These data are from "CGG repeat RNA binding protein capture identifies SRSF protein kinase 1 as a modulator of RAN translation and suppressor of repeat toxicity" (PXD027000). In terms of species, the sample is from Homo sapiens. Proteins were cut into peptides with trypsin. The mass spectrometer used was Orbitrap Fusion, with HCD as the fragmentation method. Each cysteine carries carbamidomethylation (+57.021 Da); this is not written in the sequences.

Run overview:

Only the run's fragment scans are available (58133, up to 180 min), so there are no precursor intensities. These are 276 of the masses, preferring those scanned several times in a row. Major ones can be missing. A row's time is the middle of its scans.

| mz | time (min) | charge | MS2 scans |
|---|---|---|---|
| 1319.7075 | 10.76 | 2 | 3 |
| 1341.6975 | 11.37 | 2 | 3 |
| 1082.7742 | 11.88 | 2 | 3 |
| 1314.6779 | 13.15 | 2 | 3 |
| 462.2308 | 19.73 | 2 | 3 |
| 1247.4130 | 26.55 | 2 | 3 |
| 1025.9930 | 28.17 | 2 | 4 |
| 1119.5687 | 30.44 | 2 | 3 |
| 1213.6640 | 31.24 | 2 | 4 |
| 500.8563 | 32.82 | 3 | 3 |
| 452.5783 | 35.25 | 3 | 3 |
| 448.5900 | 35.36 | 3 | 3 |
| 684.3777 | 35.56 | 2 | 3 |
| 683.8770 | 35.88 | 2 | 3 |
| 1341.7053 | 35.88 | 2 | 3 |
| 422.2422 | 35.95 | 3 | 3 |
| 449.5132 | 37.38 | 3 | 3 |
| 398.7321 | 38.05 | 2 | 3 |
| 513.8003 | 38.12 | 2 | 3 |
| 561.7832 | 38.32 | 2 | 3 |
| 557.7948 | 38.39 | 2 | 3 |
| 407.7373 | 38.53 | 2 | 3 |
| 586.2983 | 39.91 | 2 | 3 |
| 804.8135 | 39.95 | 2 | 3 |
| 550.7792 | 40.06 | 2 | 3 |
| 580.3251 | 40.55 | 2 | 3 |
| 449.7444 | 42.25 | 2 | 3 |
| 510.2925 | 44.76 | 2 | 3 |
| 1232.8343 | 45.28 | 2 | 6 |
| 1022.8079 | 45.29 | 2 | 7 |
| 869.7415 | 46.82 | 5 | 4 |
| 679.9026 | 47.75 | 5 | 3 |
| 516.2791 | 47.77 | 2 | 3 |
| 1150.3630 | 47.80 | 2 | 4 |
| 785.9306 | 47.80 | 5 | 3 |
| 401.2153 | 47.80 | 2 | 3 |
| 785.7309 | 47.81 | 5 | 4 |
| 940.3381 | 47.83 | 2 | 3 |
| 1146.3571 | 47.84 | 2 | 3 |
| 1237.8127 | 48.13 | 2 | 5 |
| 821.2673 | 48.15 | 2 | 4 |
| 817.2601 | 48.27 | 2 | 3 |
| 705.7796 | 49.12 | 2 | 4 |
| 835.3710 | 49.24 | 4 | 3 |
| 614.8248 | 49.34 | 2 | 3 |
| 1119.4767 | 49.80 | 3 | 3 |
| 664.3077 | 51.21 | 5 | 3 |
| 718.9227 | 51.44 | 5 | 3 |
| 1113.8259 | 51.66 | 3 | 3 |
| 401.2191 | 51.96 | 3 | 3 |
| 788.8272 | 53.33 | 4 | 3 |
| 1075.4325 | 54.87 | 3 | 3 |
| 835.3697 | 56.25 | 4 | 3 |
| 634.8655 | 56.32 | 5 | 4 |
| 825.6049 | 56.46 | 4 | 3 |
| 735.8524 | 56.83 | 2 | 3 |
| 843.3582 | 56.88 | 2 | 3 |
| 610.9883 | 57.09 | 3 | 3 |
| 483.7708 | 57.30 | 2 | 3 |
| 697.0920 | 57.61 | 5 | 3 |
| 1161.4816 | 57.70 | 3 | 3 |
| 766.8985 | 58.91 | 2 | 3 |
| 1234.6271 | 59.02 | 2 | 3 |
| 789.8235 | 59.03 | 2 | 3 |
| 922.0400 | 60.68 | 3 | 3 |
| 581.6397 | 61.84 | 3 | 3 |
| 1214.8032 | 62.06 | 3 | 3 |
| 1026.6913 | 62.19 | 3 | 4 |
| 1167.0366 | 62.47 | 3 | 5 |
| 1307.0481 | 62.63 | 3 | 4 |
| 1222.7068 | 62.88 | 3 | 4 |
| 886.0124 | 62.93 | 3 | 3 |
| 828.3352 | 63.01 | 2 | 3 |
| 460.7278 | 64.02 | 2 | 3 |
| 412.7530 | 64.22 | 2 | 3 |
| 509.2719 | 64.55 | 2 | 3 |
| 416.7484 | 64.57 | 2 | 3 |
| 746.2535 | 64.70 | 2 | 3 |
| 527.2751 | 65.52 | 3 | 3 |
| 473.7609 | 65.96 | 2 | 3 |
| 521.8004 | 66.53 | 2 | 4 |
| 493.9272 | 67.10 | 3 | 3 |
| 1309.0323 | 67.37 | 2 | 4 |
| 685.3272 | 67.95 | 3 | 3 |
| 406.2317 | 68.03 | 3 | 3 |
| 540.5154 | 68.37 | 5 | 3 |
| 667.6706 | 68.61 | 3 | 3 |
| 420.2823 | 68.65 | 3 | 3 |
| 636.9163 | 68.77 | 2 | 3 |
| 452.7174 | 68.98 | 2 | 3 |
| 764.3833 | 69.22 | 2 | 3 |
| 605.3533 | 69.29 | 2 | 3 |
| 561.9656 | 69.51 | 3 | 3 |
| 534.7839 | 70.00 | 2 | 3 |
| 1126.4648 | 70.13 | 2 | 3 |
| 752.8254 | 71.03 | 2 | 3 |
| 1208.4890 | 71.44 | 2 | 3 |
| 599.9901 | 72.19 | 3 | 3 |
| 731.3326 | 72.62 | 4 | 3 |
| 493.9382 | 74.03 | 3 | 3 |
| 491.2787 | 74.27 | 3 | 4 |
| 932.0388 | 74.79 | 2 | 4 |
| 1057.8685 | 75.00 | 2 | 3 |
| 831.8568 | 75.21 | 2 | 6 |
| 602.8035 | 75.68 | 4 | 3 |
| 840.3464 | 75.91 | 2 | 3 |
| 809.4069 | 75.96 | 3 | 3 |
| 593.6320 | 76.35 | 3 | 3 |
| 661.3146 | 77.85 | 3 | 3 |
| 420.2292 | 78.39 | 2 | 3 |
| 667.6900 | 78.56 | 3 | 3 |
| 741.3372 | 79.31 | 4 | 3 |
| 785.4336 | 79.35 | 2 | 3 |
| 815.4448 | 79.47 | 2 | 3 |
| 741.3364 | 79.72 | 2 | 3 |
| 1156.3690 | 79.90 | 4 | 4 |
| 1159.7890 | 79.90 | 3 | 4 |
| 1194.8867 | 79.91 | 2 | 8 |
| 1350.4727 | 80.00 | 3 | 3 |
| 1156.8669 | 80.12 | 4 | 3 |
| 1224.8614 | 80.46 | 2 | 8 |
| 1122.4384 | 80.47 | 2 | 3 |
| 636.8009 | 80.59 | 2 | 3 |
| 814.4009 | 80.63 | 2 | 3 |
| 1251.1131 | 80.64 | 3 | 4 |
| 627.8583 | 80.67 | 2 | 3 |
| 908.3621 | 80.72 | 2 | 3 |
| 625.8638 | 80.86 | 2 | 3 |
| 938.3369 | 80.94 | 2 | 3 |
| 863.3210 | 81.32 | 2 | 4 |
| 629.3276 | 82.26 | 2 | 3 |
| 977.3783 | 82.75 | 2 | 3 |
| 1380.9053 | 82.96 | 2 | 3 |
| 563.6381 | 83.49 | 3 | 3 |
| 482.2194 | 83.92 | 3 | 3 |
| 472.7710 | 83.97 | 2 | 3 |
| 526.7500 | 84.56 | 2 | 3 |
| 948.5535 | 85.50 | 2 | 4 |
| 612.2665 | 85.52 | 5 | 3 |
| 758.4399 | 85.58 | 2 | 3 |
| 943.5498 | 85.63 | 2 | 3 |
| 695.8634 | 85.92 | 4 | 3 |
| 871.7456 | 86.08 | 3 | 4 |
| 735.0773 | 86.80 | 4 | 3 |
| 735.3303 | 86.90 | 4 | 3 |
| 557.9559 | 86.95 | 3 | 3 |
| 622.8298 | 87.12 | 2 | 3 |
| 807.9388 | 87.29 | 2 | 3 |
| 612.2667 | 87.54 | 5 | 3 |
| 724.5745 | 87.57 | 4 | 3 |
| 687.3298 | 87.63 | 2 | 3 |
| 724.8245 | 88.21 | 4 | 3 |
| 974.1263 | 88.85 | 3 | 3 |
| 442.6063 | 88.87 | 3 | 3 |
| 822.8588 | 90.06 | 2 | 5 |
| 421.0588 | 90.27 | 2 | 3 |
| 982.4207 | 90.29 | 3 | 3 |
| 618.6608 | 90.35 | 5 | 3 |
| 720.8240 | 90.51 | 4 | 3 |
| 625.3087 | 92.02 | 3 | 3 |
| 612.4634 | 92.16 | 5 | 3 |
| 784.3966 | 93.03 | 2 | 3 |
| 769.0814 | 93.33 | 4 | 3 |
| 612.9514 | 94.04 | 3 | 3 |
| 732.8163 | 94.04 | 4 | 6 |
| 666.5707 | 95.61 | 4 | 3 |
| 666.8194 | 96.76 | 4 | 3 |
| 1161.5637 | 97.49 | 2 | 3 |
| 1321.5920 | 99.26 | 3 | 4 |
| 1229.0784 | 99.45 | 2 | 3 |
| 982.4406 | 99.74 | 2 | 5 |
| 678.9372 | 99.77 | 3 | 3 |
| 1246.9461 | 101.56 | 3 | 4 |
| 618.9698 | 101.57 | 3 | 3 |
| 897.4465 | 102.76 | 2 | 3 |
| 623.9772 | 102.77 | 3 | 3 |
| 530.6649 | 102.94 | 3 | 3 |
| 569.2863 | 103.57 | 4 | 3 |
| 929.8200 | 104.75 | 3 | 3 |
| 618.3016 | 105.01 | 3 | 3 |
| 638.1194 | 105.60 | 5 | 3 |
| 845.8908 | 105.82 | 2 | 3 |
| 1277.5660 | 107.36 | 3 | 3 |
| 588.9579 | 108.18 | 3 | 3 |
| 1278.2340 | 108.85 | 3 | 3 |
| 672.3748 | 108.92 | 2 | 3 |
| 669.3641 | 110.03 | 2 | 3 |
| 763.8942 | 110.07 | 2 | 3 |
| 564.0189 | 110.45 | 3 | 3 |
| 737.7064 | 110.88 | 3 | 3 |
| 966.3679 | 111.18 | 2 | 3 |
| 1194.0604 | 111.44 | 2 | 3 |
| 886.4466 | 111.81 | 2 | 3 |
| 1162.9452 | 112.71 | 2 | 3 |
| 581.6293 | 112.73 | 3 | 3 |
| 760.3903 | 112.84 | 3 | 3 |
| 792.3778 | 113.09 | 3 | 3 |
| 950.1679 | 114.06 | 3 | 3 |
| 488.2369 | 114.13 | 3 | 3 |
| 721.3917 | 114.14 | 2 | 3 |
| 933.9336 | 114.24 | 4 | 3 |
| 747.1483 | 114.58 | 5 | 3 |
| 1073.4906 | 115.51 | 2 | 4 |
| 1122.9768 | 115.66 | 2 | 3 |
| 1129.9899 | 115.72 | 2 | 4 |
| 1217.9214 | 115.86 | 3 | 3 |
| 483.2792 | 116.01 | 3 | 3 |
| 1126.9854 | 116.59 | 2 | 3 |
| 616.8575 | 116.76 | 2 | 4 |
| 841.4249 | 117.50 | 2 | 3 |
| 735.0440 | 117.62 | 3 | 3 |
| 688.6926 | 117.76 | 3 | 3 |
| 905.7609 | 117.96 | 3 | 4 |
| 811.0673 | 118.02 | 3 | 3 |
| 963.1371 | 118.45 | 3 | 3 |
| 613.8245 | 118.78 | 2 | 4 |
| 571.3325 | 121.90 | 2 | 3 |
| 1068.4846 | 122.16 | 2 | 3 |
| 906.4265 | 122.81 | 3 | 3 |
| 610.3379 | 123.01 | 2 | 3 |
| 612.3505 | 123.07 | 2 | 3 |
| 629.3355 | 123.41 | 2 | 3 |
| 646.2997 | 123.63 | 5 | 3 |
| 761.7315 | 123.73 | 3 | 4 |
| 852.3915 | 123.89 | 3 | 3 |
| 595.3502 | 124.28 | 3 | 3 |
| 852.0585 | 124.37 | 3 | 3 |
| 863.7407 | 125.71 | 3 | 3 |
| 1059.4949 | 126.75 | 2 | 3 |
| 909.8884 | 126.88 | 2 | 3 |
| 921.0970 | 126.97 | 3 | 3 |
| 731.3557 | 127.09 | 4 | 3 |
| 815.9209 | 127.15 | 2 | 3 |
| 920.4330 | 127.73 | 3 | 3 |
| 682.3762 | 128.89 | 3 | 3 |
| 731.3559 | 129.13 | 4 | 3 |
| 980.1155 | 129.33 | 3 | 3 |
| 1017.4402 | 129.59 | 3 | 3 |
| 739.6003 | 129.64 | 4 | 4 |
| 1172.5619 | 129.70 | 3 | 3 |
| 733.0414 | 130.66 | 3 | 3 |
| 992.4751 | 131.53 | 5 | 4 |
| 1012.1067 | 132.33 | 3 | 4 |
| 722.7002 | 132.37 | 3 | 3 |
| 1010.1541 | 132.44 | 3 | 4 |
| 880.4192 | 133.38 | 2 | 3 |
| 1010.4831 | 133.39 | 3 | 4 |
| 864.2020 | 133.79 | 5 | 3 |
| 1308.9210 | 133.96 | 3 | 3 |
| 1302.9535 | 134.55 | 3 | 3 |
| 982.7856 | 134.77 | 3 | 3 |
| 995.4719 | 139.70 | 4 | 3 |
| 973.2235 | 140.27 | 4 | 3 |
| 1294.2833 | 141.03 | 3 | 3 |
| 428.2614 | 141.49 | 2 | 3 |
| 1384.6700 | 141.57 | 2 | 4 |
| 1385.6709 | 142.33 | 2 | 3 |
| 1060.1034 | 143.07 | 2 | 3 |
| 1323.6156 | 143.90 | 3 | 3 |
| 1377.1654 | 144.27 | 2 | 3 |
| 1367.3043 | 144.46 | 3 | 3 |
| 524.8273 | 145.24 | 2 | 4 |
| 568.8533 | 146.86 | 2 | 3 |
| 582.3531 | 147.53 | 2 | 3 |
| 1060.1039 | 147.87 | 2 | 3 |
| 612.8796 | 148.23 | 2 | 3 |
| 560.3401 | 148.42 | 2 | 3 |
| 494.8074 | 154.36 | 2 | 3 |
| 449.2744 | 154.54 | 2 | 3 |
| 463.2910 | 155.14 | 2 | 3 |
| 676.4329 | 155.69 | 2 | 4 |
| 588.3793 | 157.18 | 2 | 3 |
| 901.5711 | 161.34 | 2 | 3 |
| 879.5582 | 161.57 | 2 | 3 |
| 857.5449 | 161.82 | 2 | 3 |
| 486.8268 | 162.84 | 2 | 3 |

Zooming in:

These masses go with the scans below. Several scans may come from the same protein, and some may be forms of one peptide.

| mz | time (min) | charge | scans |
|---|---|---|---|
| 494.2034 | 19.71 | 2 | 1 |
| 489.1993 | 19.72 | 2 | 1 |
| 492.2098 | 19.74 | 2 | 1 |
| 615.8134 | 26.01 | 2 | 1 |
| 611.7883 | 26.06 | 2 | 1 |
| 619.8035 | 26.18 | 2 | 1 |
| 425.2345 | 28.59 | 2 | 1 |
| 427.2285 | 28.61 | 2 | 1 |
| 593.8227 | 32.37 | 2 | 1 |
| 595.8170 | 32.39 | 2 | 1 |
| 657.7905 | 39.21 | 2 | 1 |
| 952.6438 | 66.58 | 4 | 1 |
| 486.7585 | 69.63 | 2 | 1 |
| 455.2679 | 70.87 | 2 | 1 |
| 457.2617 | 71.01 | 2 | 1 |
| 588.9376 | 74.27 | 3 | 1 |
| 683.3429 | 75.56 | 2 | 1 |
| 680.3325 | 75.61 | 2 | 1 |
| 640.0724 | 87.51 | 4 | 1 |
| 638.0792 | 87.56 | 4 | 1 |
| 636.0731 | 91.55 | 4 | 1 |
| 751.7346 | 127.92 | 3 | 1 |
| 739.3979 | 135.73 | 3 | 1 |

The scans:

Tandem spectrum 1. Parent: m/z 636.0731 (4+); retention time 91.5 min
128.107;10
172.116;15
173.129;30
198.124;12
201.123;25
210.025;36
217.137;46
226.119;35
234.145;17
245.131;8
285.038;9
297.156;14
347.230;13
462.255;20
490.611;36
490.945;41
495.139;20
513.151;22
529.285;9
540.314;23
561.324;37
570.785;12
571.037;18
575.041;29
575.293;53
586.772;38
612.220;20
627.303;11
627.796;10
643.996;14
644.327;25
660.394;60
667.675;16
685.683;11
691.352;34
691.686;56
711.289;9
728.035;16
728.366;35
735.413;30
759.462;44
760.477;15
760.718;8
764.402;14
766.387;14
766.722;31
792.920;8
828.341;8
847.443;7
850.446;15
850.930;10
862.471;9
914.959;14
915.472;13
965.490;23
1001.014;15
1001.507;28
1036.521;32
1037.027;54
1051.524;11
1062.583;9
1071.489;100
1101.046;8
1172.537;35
Top candidate: MLPQAATEDDIR(+10.01)GQLQSHGVQAR(+10.01)
Match probability: 0.90
Alternative assignments: n/a
From: RNA-binding protein 10 (RBM10, P98175)
Assignments: 540.31 = y5 | 764.40 = y7 | 735.41 = y13^2 | 490.61 = y13^3 | 792.92 = y14^2 | 850.45 = y15^2 | 914.96 = y16^2 | 965.49 = y17^2 | 644.00 = y17^3 | 1001.01 = y18^2 | 667.68 = y18^3 | 1036.52 = y19^2 | 691.35 = y19^3 | 766.39 = y21^3 | 575.04 = y21^4 | 245.13 = b2 | 1001.51 = b18^2 | 217.14 = a2 | 297.16 = int(PQA) | 490.95 = y13^3 iso1 | 575.29 = y21^4 iso1 | 644.33 = y17^3 iso1 | 691.69 = y19^3 iso1 | 766.72 = y21^3 iso1 | 1037.03 = y19^2 iso1

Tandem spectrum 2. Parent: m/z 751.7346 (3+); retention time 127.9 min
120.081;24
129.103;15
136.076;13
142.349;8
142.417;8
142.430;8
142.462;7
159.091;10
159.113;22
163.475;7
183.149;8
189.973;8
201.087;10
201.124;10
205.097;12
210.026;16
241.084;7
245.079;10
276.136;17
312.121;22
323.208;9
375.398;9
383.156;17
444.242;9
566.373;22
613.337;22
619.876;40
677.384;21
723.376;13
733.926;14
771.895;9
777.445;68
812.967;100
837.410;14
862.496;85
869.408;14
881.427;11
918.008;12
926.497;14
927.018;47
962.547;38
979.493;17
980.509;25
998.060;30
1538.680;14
Top candidate: EEAAEVASLDVANIISGSGR(+6.02)PR(+6.02)
Match probability: 0.90
Alternative assignments: n/a
From: HIRA-interacting protein 3 (HIRIP3, Q9BW71)
Assignments: 619.88 = y12^2 | 677.38 = y13^2 | 733.93 = y14^2 | 777.45 = y15^2 | 812.97 = y16^2 | 862.50 = y17^2 | 927.02 = y18^2 | 962.55 = y19^2 | 998.06 = y20^2 | 918.01 = y18-H2O^2 | 241.08 = b2-H2O | 312.12 = b3-H2O | 383.16 = b4-H2O | 979.49 = b20-H2O^2 | 201.09 = int(EA) | 201.12 = int(SL)

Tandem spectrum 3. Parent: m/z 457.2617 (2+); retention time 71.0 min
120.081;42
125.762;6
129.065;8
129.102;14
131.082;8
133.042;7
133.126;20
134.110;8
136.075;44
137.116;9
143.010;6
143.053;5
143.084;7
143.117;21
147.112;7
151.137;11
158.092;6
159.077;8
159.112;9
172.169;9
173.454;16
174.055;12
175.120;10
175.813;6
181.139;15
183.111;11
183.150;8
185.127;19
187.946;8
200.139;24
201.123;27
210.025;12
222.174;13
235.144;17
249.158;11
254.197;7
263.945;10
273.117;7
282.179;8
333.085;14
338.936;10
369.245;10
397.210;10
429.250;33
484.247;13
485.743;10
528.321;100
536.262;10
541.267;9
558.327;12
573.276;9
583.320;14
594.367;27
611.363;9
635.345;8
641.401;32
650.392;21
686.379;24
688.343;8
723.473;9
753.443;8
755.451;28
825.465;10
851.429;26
Top candidate: ASNIVMLR(+10.01)
Match probability: 0.99
Alternative assignments: n/a
From: RNA-binding protein 10 (RBM10, P98175)
Assignments: 185.13 = y1 | 429.25 = y3 | 528.32 = y4 | 641.40 = y5 | 755.45 = y6 | 159.08 = b2 | 273.12 = b3 | 825.47 = y7-NH3 | 131.08 = a2

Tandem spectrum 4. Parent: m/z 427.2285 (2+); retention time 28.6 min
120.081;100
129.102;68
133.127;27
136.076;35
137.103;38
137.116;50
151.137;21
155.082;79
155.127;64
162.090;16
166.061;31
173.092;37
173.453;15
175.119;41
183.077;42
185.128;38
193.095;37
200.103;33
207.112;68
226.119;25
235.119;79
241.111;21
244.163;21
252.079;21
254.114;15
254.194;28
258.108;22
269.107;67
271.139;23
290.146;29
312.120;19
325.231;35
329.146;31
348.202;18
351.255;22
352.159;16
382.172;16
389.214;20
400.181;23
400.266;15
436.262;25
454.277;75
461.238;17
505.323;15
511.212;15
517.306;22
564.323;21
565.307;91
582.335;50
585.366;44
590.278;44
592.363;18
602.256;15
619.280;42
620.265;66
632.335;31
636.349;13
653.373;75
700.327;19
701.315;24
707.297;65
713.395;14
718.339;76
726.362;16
Top candidate: EAAQEAVK(+8.01)
Match probability: 0.99
Alternative assignments: n/a
From: Heterogeneous nuclear ribonucleoprotein R (HNRNPR, O43390) (or a close relative)
Assignments: 155.13 = y1 | 254.19 = y2 | 325.23 = y3 | 454.28 = y4 | 582.34 = y5 | 653.37 = y6 | 400.18 = b4 | 137.12 = y1-H2O | 436.26 = y4-H2O | 564.32 = y5-H2O | 565.31 = y5-NH3 | 636.35 = y6-NH3 | 183.08 = b2-H2O | 254.11 = b3-H2O | 382.17 = b4-H2O | 511.21 = b5-H2O | 173.09 = a2 | 271.14 = int(AAQ) | 329.15 = int(AQE)

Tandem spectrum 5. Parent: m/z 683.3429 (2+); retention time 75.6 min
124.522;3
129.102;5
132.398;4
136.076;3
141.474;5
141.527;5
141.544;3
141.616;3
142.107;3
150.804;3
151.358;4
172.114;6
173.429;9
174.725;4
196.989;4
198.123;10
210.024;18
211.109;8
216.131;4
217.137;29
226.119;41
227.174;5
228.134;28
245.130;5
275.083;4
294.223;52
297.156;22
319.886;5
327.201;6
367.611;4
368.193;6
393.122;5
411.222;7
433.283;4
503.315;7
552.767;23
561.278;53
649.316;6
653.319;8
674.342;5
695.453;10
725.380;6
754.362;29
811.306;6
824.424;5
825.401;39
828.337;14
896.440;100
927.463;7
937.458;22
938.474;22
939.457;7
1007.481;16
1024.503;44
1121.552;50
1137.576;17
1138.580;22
Top candidate: MLPQAATEDDIR(+6.02)
Match probability: 0.99
Alternative assignments: n/a
From: RNA-binding protein 10 (RBM10, P98175)
Assignments: 294.22 = y2 | 653.32 = y5 | 754.36 = y6 | 825.40 = y7 | 896.44 = y8 | 1024.50 = y9 | 1121.55 = y10 | 561.28 = y10^2 | 245.13 = b2 | 1007.48 = y9-NH3 | 552.77 = y10-NH3^2 | 217.14 = a2 | 674.34 = prec-H2O^2 | 198.12 = int(PQ-CO) | 226.12 = int(PQ) | 297.16 = int(PQA) | 368.19 = int(PQAA)

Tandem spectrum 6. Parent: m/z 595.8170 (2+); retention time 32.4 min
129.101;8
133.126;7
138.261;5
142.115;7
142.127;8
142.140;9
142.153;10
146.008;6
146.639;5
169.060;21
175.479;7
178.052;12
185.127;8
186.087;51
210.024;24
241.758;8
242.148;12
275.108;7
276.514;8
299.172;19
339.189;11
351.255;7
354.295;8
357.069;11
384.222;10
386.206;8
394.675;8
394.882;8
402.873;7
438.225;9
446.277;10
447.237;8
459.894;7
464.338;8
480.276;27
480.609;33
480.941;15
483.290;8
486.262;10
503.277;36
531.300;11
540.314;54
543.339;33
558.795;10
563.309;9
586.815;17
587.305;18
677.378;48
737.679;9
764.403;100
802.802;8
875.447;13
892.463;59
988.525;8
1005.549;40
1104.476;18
Top candidate: GQLQSHGVQAR(+10.01)
Match probability: 0.99
Alternative assignments: n/a
From: RNA-binding protein 10 (RBM10, P98175)
Assignments: 185.13 = y1 | 384.22 = y3 | 483.29 = y4 | 540.31 = y5 | 677.38 = y6 | 339.19 = y6^2 | 764.40 = y7 | 892.46 = y8 | 1005.55 = y9 | 503.28 = y9^2 | 186.09 = b2 | 299.17 = b3 | 438.23 = y8-NH3^2 | 988.53 = y9-NH3 | 558.80 = y10-NH3^2 | 169.06 = b2-NH3 | 586.82 = prec-H2O^2 | 587.31 = prec-NH3^2 | 242.15 = int(QL)

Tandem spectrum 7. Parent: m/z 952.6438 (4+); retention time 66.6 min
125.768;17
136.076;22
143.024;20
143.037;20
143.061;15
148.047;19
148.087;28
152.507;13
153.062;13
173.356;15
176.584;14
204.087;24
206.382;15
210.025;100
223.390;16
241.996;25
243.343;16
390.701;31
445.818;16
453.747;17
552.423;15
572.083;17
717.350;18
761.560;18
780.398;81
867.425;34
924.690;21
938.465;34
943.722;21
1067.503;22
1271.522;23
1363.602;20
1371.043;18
Top candidate: EYGSQEGK(+4.03)HDYDDSSEEQSAEDSYEASPGSETQR(+6.02)
Match probability: 0.60
Alternative assignments: anything else 0.40
From: RNA-binding protein 10 (RBM10, P98175), if the peptide is right
Assignments: 780.40 = y7 | 390.70 = y7^2 | 867.43 = y8 | 938.47 = y9 | 1067.50 = y10 | 1371.04 = b24^2 | 136.08 = imm Y

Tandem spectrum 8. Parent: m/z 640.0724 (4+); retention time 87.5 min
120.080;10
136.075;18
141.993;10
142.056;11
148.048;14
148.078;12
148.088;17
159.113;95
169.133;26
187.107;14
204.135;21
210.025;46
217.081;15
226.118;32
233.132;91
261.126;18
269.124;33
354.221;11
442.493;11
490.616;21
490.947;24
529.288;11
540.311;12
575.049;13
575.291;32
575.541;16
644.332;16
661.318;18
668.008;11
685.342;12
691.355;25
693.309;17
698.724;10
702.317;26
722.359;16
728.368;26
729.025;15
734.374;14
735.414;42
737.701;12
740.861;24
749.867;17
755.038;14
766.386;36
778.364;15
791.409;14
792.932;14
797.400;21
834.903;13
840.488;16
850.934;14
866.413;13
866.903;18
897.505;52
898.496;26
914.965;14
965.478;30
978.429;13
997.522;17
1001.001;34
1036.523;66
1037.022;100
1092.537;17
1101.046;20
Compared with scan 1, the neutral mass is about 16.00 Da heavier. Recurring here: that scan's y13^3, y14^2, y16^2, y17^2, y18^2, y19^2, y19^3 and y21^3. Moved by the same mass: scan 1's b2 to 261.13.
Top candidate: M(+15.99)LPQAATEDDIR(+10.01)GQLQSHGVQAR(+10.01)
Match probability: 0.80
Alternative assignments: anything else 0.20
From: RNA-binding protein 10 (RBM10, P98175), if the peptide is right
Assignments: 540.31 = y5 | 735.41 = y13^2 | 490.62 = y13^3 | 792.93 = y14^2 | 914.97 = y16^2 | 965.48 = y17^2 | 1001.00 = y18^2 | 1036.52 = y19^2 | 691.36 = y19^3 | 766.39 = y21^3 | 261.13 = b2 | 233.13 = a2 | 490.95 = y13^3 iso1 | 1037.02 = y19^2 iso1

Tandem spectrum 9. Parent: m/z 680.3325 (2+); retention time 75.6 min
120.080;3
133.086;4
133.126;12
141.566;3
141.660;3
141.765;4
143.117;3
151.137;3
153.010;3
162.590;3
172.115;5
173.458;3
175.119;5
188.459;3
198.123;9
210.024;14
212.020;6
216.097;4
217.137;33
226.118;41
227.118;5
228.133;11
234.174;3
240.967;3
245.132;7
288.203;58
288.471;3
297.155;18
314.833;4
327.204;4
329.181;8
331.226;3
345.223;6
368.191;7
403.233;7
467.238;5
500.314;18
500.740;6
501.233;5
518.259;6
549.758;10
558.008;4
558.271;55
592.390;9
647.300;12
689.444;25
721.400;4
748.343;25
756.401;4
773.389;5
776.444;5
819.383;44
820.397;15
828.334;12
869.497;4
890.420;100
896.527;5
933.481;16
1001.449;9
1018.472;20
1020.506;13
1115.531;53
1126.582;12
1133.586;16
Compared with scan 5, this peptide measures about 6.02 Da lighter. Recurring here: that scan's b2. Moved by the same mass: scan 5's y2 to 288.20, y5 to 647.30, y6 to 748.34, y7 to 819.38, y8 to 890.42.
Top candidate: MLPQAATEDDIR
Match probability: 0.99
Alternative assignments: n/a
From: RNA-binding protein 10 (RBM10, P98175)
Assignments: 175.12 = y1 | 288.20 = y2 | 403.23 = y3 | 518.26 = y4 | 647.30 = y5 | 748.34 = y6 | 819.38 = y7 | 890.42 = y8 | 1018.47 = y9 | 1115.53 = y10 | 558.27 = y10^2 | 245.13 = b2 | 501.23 = y4-NH3 | 1001.45 = y9-NH3 | 500.74 = y9-H2O^2 | 549.76 = y10-NH3^2 | 227.12 = b2-H2O | 217.14 = a2 | 198.12 = int(PQ-CO) | 226.12 = int(PQ) | 297.16 = int(PQA) | 368.19 = int(PQAA)

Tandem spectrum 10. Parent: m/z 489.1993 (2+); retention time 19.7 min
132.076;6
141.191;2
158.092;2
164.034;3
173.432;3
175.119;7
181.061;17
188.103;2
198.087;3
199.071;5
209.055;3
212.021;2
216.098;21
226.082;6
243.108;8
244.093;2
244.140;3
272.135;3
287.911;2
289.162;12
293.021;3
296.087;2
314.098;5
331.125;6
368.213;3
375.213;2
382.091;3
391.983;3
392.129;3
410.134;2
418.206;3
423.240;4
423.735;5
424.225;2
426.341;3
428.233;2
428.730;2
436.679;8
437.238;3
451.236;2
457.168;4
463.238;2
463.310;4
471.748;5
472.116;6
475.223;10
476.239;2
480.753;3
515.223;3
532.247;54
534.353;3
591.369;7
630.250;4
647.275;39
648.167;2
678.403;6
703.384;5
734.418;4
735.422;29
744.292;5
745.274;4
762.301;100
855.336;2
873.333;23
Top candidate: SQDDGGENR
Match probability: 0.99
Alternative assignments: n/a
From: RNA-binding protein 10 (RBM10, P98175)
Assignments: 175.12 = y1 | 289.16 = y2 | 418.21 = y3 | 475.22 = y4 | 532.25 = y5 | 647.28 = y6 | 762.30 = y7 | 216.10 = b2 | 331.13 = b3 | 158.09 = y1-NH3 | 272.14 = y2-NH3 | 515.22 = y5-NH3 | 630.25 = y6-NH3 | 744.29 = y7-H2O | 745.27 = y7-NH3 | 873.33 = y8-NH3 | 436.68 = y8-H2O^2 | 198.09 = b2-H2O | 199.07 = b2-NH3 | 314.10 = b3-NH3 | 188.10 = a2 | 244.09 = int(QD)

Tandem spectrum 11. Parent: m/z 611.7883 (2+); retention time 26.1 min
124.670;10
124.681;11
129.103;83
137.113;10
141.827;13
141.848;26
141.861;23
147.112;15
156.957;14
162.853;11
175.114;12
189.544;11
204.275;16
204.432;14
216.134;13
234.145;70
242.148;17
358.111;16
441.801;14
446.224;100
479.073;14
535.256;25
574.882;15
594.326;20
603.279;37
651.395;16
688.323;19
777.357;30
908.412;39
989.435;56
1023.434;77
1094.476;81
Top candidate: KADGYNQPDSK
Match probability: 0.99
Alternative assignments: n/a
From: Heterogeneous nuclear ribonucleoprotein R (HNRNPR, O43390) (or a close relative)
Assignments: 147.11 = y1 | 234.15 = y2 | 446.22 = y4 | 688.32 = y6 | 908.41 = y8 | 1023.43 = y9 | 1094.48 = y10 | 535.26 = b5 | 777.36 = b7 | 989.44 = b9 | 129.10 = y1-H2O | 216.13 = y2-H2O | 603.28 = prec-NH3^2

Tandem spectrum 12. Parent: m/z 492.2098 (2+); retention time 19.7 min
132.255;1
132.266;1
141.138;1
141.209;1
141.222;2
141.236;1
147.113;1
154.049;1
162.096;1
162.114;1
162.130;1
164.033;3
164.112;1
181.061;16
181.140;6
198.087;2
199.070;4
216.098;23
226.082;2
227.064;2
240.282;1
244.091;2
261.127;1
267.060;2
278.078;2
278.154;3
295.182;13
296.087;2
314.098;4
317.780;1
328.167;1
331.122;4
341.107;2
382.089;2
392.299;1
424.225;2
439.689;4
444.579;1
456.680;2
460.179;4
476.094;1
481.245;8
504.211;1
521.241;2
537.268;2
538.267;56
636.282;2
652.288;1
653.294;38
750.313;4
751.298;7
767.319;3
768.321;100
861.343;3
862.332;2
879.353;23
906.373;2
Against scan 10, the neutral mass is about 6.02 Da heavier. Shared peaks include scan 10's b2 and b3. Shifted by that mass: scan 10's y1 to 181.14, y2 to 295.18, y3 to 424.23, y4 to 481.25, y5 to 538.27.
Top candidate: SQDDGGENR(+6.02)
Match probability: 0.99
Alternative assignments: n/a
From: RNA-binding protein 10 (RBM10, P98175)
Assignments: 181.14 = y1 | 295.18 = y2 | 424.23 = y3 | 481.25 = y4 | 538.27 = y5 | 653.29 = y6 | 768.32 = y7 | 216.10 = b2 | 331.12 = b3 | 164.11 = y1-NH3 | 278.15 = y2-NH3 | 521.24 = y5-NH3 | 261.13 = y5-NH3^2 | 750.31 = y7-H2O | 751.30 = y7-NH3 | 879.35 = y8-NH3 | 439.69 = y8-H2O^2 | 198.09 = b2-H2O | 199.07 = b2-NH3 | 314.10 = b3-NH3 | 244.09 = int(QD)

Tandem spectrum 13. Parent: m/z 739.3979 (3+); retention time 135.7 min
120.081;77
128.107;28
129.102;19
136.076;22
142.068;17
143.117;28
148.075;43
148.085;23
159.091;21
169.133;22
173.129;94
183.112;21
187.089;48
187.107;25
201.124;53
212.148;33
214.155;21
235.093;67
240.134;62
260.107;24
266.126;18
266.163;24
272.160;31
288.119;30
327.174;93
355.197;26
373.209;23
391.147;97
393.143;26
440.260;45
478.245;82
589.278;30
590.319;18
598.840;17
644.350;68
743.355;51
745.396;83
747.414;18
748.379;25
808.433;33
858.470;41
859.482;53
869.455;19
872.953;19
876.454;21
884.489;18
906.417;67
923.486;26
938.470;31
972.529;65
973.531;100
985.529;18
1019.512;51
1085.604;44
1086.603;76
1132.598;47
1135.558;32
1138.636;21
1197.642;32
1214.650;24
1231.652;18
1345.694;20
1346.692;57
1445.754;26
Top candidate: VTGLTEGLVDVILYHQPDDK(+4.03)
Match probability: 0.99
Alternative assignments: n/a
From: a variant or close relative of Heterogeneous nuclear ribonucleoprotein R (HNRNPR, O43390)
Assignments: 266.16 = y2 | 478.25 = y4 | 743.36 = y6 | 906.42 = y7 | 1019.51 = y8 | 1132.60 = y9 | 1231.65 = y10 | 1346.69 = y11 | 1445.75 = y12 | 808.43 = y14^2 | 872.95 = y15^2 | 923.49 = y16^2 | 201.12 = b2 | 985.53 = b10 | 589.28 = y5-NH3 | 1214.65 = y10-NH3 | 183.11 = b2-H2O | 240.13 = b3-H2O | 173.13 = a2 | 272.16 = int(TGL) | 288.12 = int(TEG) | 373.21 = int(TGLT) | 136.08 = imm Y

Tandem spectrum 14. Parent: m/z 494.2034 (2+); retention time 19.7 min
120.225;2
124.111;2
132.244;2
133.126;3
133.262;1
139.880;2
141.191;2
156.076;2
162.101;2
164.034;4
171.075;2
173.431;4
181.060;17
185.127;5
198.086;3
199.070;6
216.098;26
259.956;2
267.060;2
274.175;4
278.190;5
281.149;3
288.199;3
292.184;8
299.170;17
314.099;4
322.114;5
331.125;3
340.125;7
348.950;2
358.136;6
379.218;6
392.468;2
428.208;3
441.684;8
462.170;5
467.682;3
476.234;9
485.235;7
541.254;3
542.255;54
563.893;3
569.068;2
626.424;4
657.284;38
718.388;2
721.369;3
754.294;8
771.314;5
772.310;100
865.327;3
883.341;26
Relative to scan 10, this peptide measures about 10.01 Da heavier. The peaks in common include that scan's b2 and b3. Moved by the same mass: that scan's y1 to 185.13, y2 to 299.17, y3 to 428.21, y4 to 485.24, y5 to 542.26.
Top candidate: SQDDGGENR(+10.01)
Match probability: 0.99
Alternative assignments: n/a
From: RNA-binding protein 10 (RBM10, P98175)
Assignments: 185.13 = y1 | 299.17 = y2 | 428.21 = y3 | 485.24 = y4 | 542.26 = y5 | 657.28 = y6 | 772.31 = y7 | 216.10 = b2 | 331.13 = b3 | 754.29 = y7-H2O | 883.34 = y8-NH3 | 441.68 = y8-H2O^2 | 198.09 = b2-H2O | 199.07 = b2-NH3 | 314.10 = b3-NH3 | 358.14 = int(GGEN)

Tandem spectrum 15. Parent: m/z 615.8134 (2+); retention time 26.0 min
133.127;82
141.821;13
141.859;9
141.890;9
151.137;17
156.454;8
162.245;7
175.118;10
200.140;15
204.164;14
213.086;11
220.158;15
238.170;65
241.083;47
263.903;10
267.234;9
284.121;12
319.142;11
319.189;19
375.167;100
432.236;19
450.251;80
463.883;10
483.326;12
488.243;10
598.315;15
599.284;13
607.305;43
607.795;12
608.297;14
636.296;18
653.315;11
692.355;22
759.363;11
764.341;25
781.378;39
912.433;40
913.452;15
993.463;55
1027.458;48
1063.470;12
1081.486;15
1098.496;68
Top candidate: K(+4.03)ADGYNQPDSK(+4.03)
Match probability: 0.99
Alternative assignments: n/a
From: Heterogeneous nuclear ribonucleoprotein R (HNRNPR, O43390) (or a close relative)
Assignments: 151.14 = y1 | 238.17 = y2 | 450.25 = y4 | 692.36 = y6 | 912.43 = y8 | 1027.46 = y9 | 1098.50 = y10 | 204.16 = b2 | 319.19 = b3 | 653.32 = b6 | 781.38 = b7 | 993.46 = b9 | 133.13 = y1-H2O | 220.16 = y2-H2O | 432.24 = y4-H2O | 636.30 = b6-NH3 | 764.34 = b7-NH3 | 1063.47 = b10-NH3 | 607.31 = prec-NH3^2 | 213.09 = int(PD)

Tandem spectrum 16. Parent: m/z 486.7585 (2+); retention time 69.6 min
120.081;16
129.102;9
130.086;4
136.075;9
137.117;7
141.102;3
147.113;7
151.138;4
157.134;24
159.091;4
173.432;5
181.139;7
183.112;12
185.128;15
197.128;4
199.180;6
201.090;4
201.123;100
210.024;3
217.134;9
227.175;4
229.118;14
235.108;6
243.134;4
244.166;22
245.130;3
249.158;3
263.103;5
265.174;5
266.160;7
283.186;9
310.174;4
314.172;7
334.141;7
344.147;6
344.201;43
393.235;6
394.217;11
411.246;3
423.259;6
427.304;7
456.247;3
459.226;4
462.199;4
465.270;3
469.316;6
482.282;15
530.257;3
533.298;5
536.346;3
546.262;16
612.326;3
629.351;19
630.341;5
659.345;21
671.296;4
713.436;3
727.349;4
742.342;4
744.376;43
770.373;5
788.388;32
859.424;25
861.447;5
Top candidate: LAELSDYR(+6.02)
Match probability: 0.99
Alternative assignments: n/a
From: RNA-binding protein 14 (RBM14, Q96PK6)
Assignments: 181.14 = y1 | 344.20 = y2 | 459.23 = y3 | 546.26 = y4 | 659.35 = y5 | 788.39 = y6 | 859.42 = y7 | 185.13 = b2 | 314.17 = b3 | 770.37 = y6-H2O | 157.13 = a2 | 136.08 = imm Y

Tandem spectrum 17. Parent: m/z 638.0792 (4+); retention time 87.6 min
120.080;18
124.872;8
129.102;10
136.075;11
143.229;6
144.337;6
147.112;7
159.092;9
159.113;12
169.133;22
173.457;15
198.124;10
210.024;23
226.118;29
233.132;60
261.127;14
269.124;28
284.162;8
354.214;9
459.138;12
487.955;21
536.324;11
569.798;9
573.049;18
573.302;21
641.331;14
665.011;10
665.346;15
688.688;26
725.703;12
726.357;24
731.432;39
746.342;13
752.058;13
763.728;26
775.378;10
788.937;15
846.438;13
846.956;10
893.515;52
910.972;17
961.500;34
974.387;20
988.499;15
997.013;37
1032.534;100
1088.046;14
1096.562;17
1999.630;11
Top candidate: M(+15.99)LPQAATEDDIR(+6.02)GQLQSHGVQAR(+6.02)
Match probability: 0.90
Alternative assignments: n/a
From: RNA-binding protein 10 (RBM10, P98175)
Assignments: 536.32 = y5 | 487.96 = y13^3 | 788.94 = y14^2 | 910.97 = y16^2 | 961.50 = y17^2 | 641.33 = y17^3 | 997.01 = y18^2 | 665.01 = y18^3 | 1032.53 = y19^2 | 688.69 = y19^3 | 1096.56 = y20^2 | 763.73 = y21^3 | 573.05 = y21^4 | 261.13 = b2 | 988.50 = y18-NH3^2 | 1088.05 = y20-NH3^2 | 233.13 = a2 | 198.12 = int(PQ-CO) | 226.12 = int(PQ) | 573.30 = y21^4 iso1 | 665.35 = y18^3 iso1

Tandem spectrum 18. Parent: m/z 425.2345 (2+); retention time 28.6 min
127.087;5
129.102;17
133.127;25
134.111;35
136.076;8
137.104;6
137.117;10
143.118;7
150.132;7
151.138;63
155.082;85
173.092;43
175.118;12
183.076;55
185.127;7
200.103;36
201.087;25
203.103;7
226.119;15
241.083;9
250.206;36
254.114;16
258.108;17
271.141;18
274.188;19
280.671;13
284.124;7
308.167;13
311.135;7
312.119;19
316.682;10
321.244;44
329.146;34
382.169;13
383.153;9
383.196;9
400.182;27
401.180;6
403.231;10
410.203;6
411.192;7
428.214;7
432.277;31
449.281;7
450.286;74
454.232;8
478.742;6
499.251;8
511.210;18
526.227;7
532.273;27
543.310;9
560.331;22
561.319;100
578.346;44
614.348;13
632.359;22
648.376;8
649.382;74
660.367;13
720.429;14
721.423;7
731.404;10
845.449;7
Compared with scan 4, the neutral mass is about 3.99 Da lighter. Recurring here: that scan's b4. Moved by the same mass: that scan's y1 to 151.14, y2 to 250.21, y3 to 321.24, y4 to 450.29, y5 to 578.35.
Top candidate: EAAQEAVK(+4.03)
Match probability: 0.99
Alternative assignments: n/a
From: Heterogeneous nuclear ribonucleoprotein R (HNRNPR, O43390) (or a close relative)
Assignments: 151.14 = y1 | 250.21 = y2 | 321.24 = y3 | 450.29 = y4 | 578.35 = y5 | 649.38 = y6 | 201.09 = b2 | 400.18 = b4 | 133.13 = y1-H2O | 134.11 = y1-NH3 | 432.28 = y4-H2O | 560.33 = y5-H2O | 561.32 = y5-NH3 | 280.67 = y5-H2O^2 | 632.36 = y6-NH3 | 316.68 = y6-NH3^2 | 183.08 = b2-H2O | 254.11 = b3-H2O | 382.17 = b4-H2O | 383.15 = b4-NH3 | 511.21 = b5-H2O | 173.09 = a2 | 200.10 = int(AQ) | 258.11 = int(QE) | 271.14 = int(AAQ) | 311.14 = int(AQE-H2O) | 329.15 = int(AQE) | 428.21 = int(QEAV)

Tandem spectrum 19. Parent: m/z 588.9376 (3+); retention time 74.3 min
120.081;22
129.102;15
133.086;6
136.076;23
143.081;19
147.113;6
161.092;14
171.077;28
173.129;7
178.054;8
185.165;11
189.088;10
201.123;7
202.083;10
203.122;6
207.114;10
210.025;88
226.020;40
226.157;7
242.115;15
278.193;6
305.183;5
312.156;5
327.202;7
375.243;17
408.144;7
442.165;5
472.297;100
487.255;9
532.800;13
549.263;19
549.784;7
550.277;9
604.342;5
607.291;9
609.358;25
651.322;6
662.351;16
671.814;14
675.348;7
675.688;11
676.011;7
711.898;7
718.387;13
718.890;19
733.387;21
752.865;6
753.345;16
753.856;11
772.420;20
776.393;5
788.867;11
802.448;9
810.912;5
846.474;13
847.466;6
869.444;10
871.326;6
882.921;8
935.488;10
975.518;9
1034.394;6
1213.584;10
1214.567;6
Top candidate: STAYEDYYYHPPPR(+6.02)
Match probability: 0.99
Alternative assignments: n/a
From: Heterogeneous nuclear ribonucleoprotein R (HNRNPR, O43390)
Assignments: 278.19 = y2 | 375.24 = y3 | 472.30 = y4 | 609.36 = y5 | 305.18 = y5^2 | 772.42 = y6 | 935.49 = y7 | 549.78 = y8^2 | 1213.58 = y9 | 607.29 = y9^2 | 671.81 = y10^2 | 753.35 = y11^2 | 788.87 = y12^2 | 189.09 = b2 | 171.08 = b2-H2O | 242.12 = b3-H2O | 161.09 = a2 | 408.14 = int(YED) | 442.17 = int(DYY) | 136.08 = imm Y

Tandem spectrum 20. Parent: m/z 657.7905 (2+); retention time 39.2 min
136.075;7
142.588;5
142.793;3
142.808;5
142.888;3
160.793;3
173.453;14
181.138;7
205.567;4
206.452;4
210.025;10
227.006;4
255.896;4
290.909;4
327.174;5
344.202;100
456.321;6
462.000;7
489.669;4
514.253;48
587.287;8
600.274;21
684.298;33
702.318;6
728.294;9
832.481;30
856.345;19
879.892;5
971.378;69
Top candidate: DGDYR(+6.02)DQDYR(+6.02)
Match probability: 0.99
Alternative assignments: n/a
From: RNA-binding protein 10 (RBM10, P98175)
Assignments: 181.14 = y1 | 344.20 = y2 | 587.29 = y4 | 702.32 = y5 | 514.25 = y7^2 | 600.27 = y9^2 | 728.29 = b6 | 856.35 = b7 | 971.38 = b8 | 327.17 = y2-NH3 | 684.30 = y5-H2O | 136.08 = imm Y

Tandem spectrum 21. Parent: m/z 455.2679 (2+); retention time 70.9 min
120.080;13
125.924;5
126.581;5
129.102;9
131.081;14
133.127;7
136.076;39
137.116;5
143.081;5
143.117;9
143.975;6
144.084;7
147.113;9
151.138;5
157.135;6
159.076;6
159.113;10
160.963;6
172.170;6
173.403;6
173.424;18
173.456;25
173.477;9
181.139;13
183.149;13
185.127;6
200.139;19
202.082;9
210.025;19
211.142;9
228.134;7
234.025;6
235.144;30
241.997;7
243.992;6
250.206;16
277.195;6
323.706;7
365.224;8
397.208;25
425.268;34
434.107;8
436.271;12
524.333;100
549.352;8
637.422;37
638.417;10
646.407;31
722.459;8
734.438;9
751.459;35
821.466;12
Compared with scan 3, the neutral mass is about 3.99 Da lighter. The peaks in common include that scan's b2. Moved by the same mass: that scan's y1 to 181.14, y3 to 425.27, y4 to 524.33, y5 to 637.42, y6 to 751.46.
Top candidate: ASNIVMLR(+6.02)
Match probability: 0.99
Alternative assignments: n/a
From: RNA-binding protein 10 (RBM10, P98175)
Assignments: 181.14 = y1 | 425.27 = y3 | 524.33 = y4 | 637.42 = y5 | 751.46 = y6 | 159.08 = b2 | 277.20 = y2-NH3 | 734.44 = y6-NH3 | 821.47 = y7-NH3 | 131.08 = a2

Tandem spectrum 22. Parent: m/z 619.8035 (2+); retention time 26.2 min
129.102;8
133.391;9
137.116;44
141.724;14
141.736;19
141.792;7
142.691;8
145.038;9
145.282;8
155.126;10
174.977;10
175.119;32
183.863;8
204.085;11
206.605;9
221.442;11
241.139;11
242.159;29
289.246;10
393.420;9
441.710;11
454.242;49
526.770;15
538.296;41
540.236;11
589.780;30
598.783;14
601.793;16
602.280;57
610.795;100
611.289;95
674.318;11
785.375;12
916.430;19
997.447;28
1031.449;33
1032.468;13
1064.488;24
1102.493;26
Top candidate: K(+8.01)ADGYNQPDSK(+8.01)
Match probability: 0.99
Alternative assignments: n/a
From: Heterogeneous nuclear ribonucleoprotein R (HNRNPR, O43390) (or a close relative)
Assignments: 155.13 = y1 | 242.16 = y2 | 454.24 = y4 | 916.43 = y8 | 1031.45 = y9 | 1102.49 = y10 | 785.38 = b7 | 441.71 = b8^2 | 997.45 = b9 | 137.12 = y1-H2O | 610.80 = prec-H2O^2 | 611.29 = prec-NH3^2

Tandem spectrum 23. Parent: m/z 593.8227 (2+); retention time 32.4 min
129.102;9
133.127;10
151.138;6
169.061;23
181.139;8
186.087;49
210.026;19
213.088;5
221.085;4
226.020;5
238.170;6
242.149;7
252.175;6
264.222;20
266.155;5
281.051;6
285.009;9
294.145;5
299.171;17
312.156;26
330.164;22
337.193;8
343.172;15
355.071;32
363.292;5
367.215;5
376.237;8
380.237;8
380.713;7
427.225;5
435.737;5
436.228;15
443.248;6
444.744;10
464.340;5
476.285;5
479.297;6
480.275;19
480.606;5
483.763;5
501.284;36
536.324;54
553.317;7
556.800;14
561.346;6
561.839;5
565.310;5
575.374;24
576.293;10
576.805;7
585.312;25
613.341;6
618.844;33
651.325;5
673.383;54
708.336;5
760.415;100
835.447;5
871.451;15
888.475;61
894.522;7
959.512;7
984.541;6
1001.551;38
Against scan 6, the neutral mass is about 3.99 Da lighter. The peaks in common include scan 6's b2 and b3. Moved by the same mass: scan 6's y1 to 181.14, y3 to 380.24, y4 to 479.30, y5 to 536.32, y6 to 673.38.
Top candidate: GQLQSHGVQAR(+6.02)
Match probability: 0.99
Alternative assignments: n/a
From: RNA-binding protein 10 (RBM10, P98175)
Assignments: 181.14 = y1 | 252.18 = y2 | 380.24 = y3 | 479.30 = y4 | 536.32 = y5 | 673.38 = y6 | 337.19 = y6^2 | 760.42 = y7 | 380.71 = y7^2 | 888.48 = y8 | 444.74 = y8^2 | 1001.55 = y9 | 501.28 = y9^2 | 565.31 = y10^2 | 186.09 = b2 | 299.17 = b3 | 427.23 = b4 | 651.33 = b6 | 708.34 = b7 | 871.45 = y8-NH3 | 435.74 = y8-H2O^2 | 436.23 = y8-NH3^2 | 984.54 = y9-NH3 | 556.80 = y10-NH3^2 | 169.06 = b2-NH3 | 585.31 = prec-NH3^2 | 242.15 = int(QL)

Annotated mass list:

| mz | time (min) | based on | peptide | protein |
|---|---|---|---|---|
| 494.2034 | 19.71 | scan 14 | SQDDGGENR(+10.01) | RBM10 |
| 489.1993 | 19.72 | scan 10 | SQDDGGENR | RBM10 |
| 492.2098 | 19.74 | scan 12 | SQDDGGENR(+6.02) | RBM10 |
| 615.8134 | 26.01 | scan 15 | K(+4.03)ADGYNQPDSK(+4.03) | HNRNPR (or a close relative) |
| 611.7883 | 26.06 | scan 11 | KADGYNQPDSK | HNRNPR (or a close relative) |
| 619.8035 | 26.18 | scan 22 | K(+8.01)ADGYNQPDSK(+8.01) | HNRNPR (or a close relative) |
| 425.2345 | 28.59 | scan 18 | EAAQEAVK(+4.03) | HNRNPR (or a close relative) |
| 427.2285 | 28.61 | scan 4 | EAAQEAVK(+8.01) | HNRNPR (or a close relative) |
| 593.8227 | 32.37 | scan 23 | GQLQSHGVQAR(+6.02) | RBM10 |
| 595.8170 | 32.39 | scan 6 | GQLQSHGVQAR(+10.01) | RBM10 |
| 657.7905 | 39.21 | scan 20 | DGDYR(+6.02)DQDYR(+6.02) | RBM10 |
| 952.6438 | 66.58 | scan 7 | EYGSQEGK(+4.03)HDYDDSSEEQSAEDSYEASPGSETQR(+6.02) (uncertain) | RBM10, if the peptide is right |
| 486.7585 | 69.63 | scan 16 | LAELSDYR(+6.02) | RBM14 |
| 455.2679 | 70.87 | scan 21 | ASNIVMLR(+6.02) | RBM10 |
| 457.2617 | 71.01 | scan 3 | ASNIVMLR(+10.01) | RBM10 |
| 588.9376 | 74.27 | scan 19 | STAYEDYYYHPPPR(+6.02) | HNRNPR |
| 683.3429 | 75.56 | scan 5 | MLPQAATEDDIR(+6.02) | RBM10 |
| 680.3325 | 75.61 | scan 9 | MLPQAATEDDIR | RBM10 |
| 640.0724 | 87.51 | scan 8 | M(+15.99)LPQAATEDDIR(+10.01)GQLQSHGVQAR(+10.01) (uncertain) | RBM10, if the peptide is right |
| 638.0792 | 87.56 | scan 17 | M(+15.99)LPQAATEDDIR(+6.02)GQLQSHGVQAR(+6.02) | RBM10 |
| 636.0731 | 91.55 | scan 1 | MLPQAATEDDIR(+10.01)GQLQSHGVQAR(+10.01) | RBM10 |
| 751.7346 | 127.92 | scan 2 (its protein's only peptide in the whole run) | EEAAEVASLDVANIISGSGR(+6.02)PR(+6.02) | HIRIP3 (rests on one peptide) |
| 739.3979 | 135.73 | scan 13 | VTGLTEGLVDVILYHQPDDK(+4.03) | a variant or close relative of HNRNPR |

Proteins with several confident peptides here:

- Scans 1, 3, 5, 6, 9, 10, 12, 14, 17, 20, 21 and 23: 6 peptides of RNA-binding protein 10 (RBM10, P98175). These scans cover residues 22-30, 99-108 and 127-157 of its 930 residues. Scans 7 and 8 may belong here too.
- Scans 4, 11, 13, 15, 18, 19 and 22: 4 peptides of Heterogeneous nuclear ribonucleoprotein R (HNRNPR, O43390) or of its close relatives.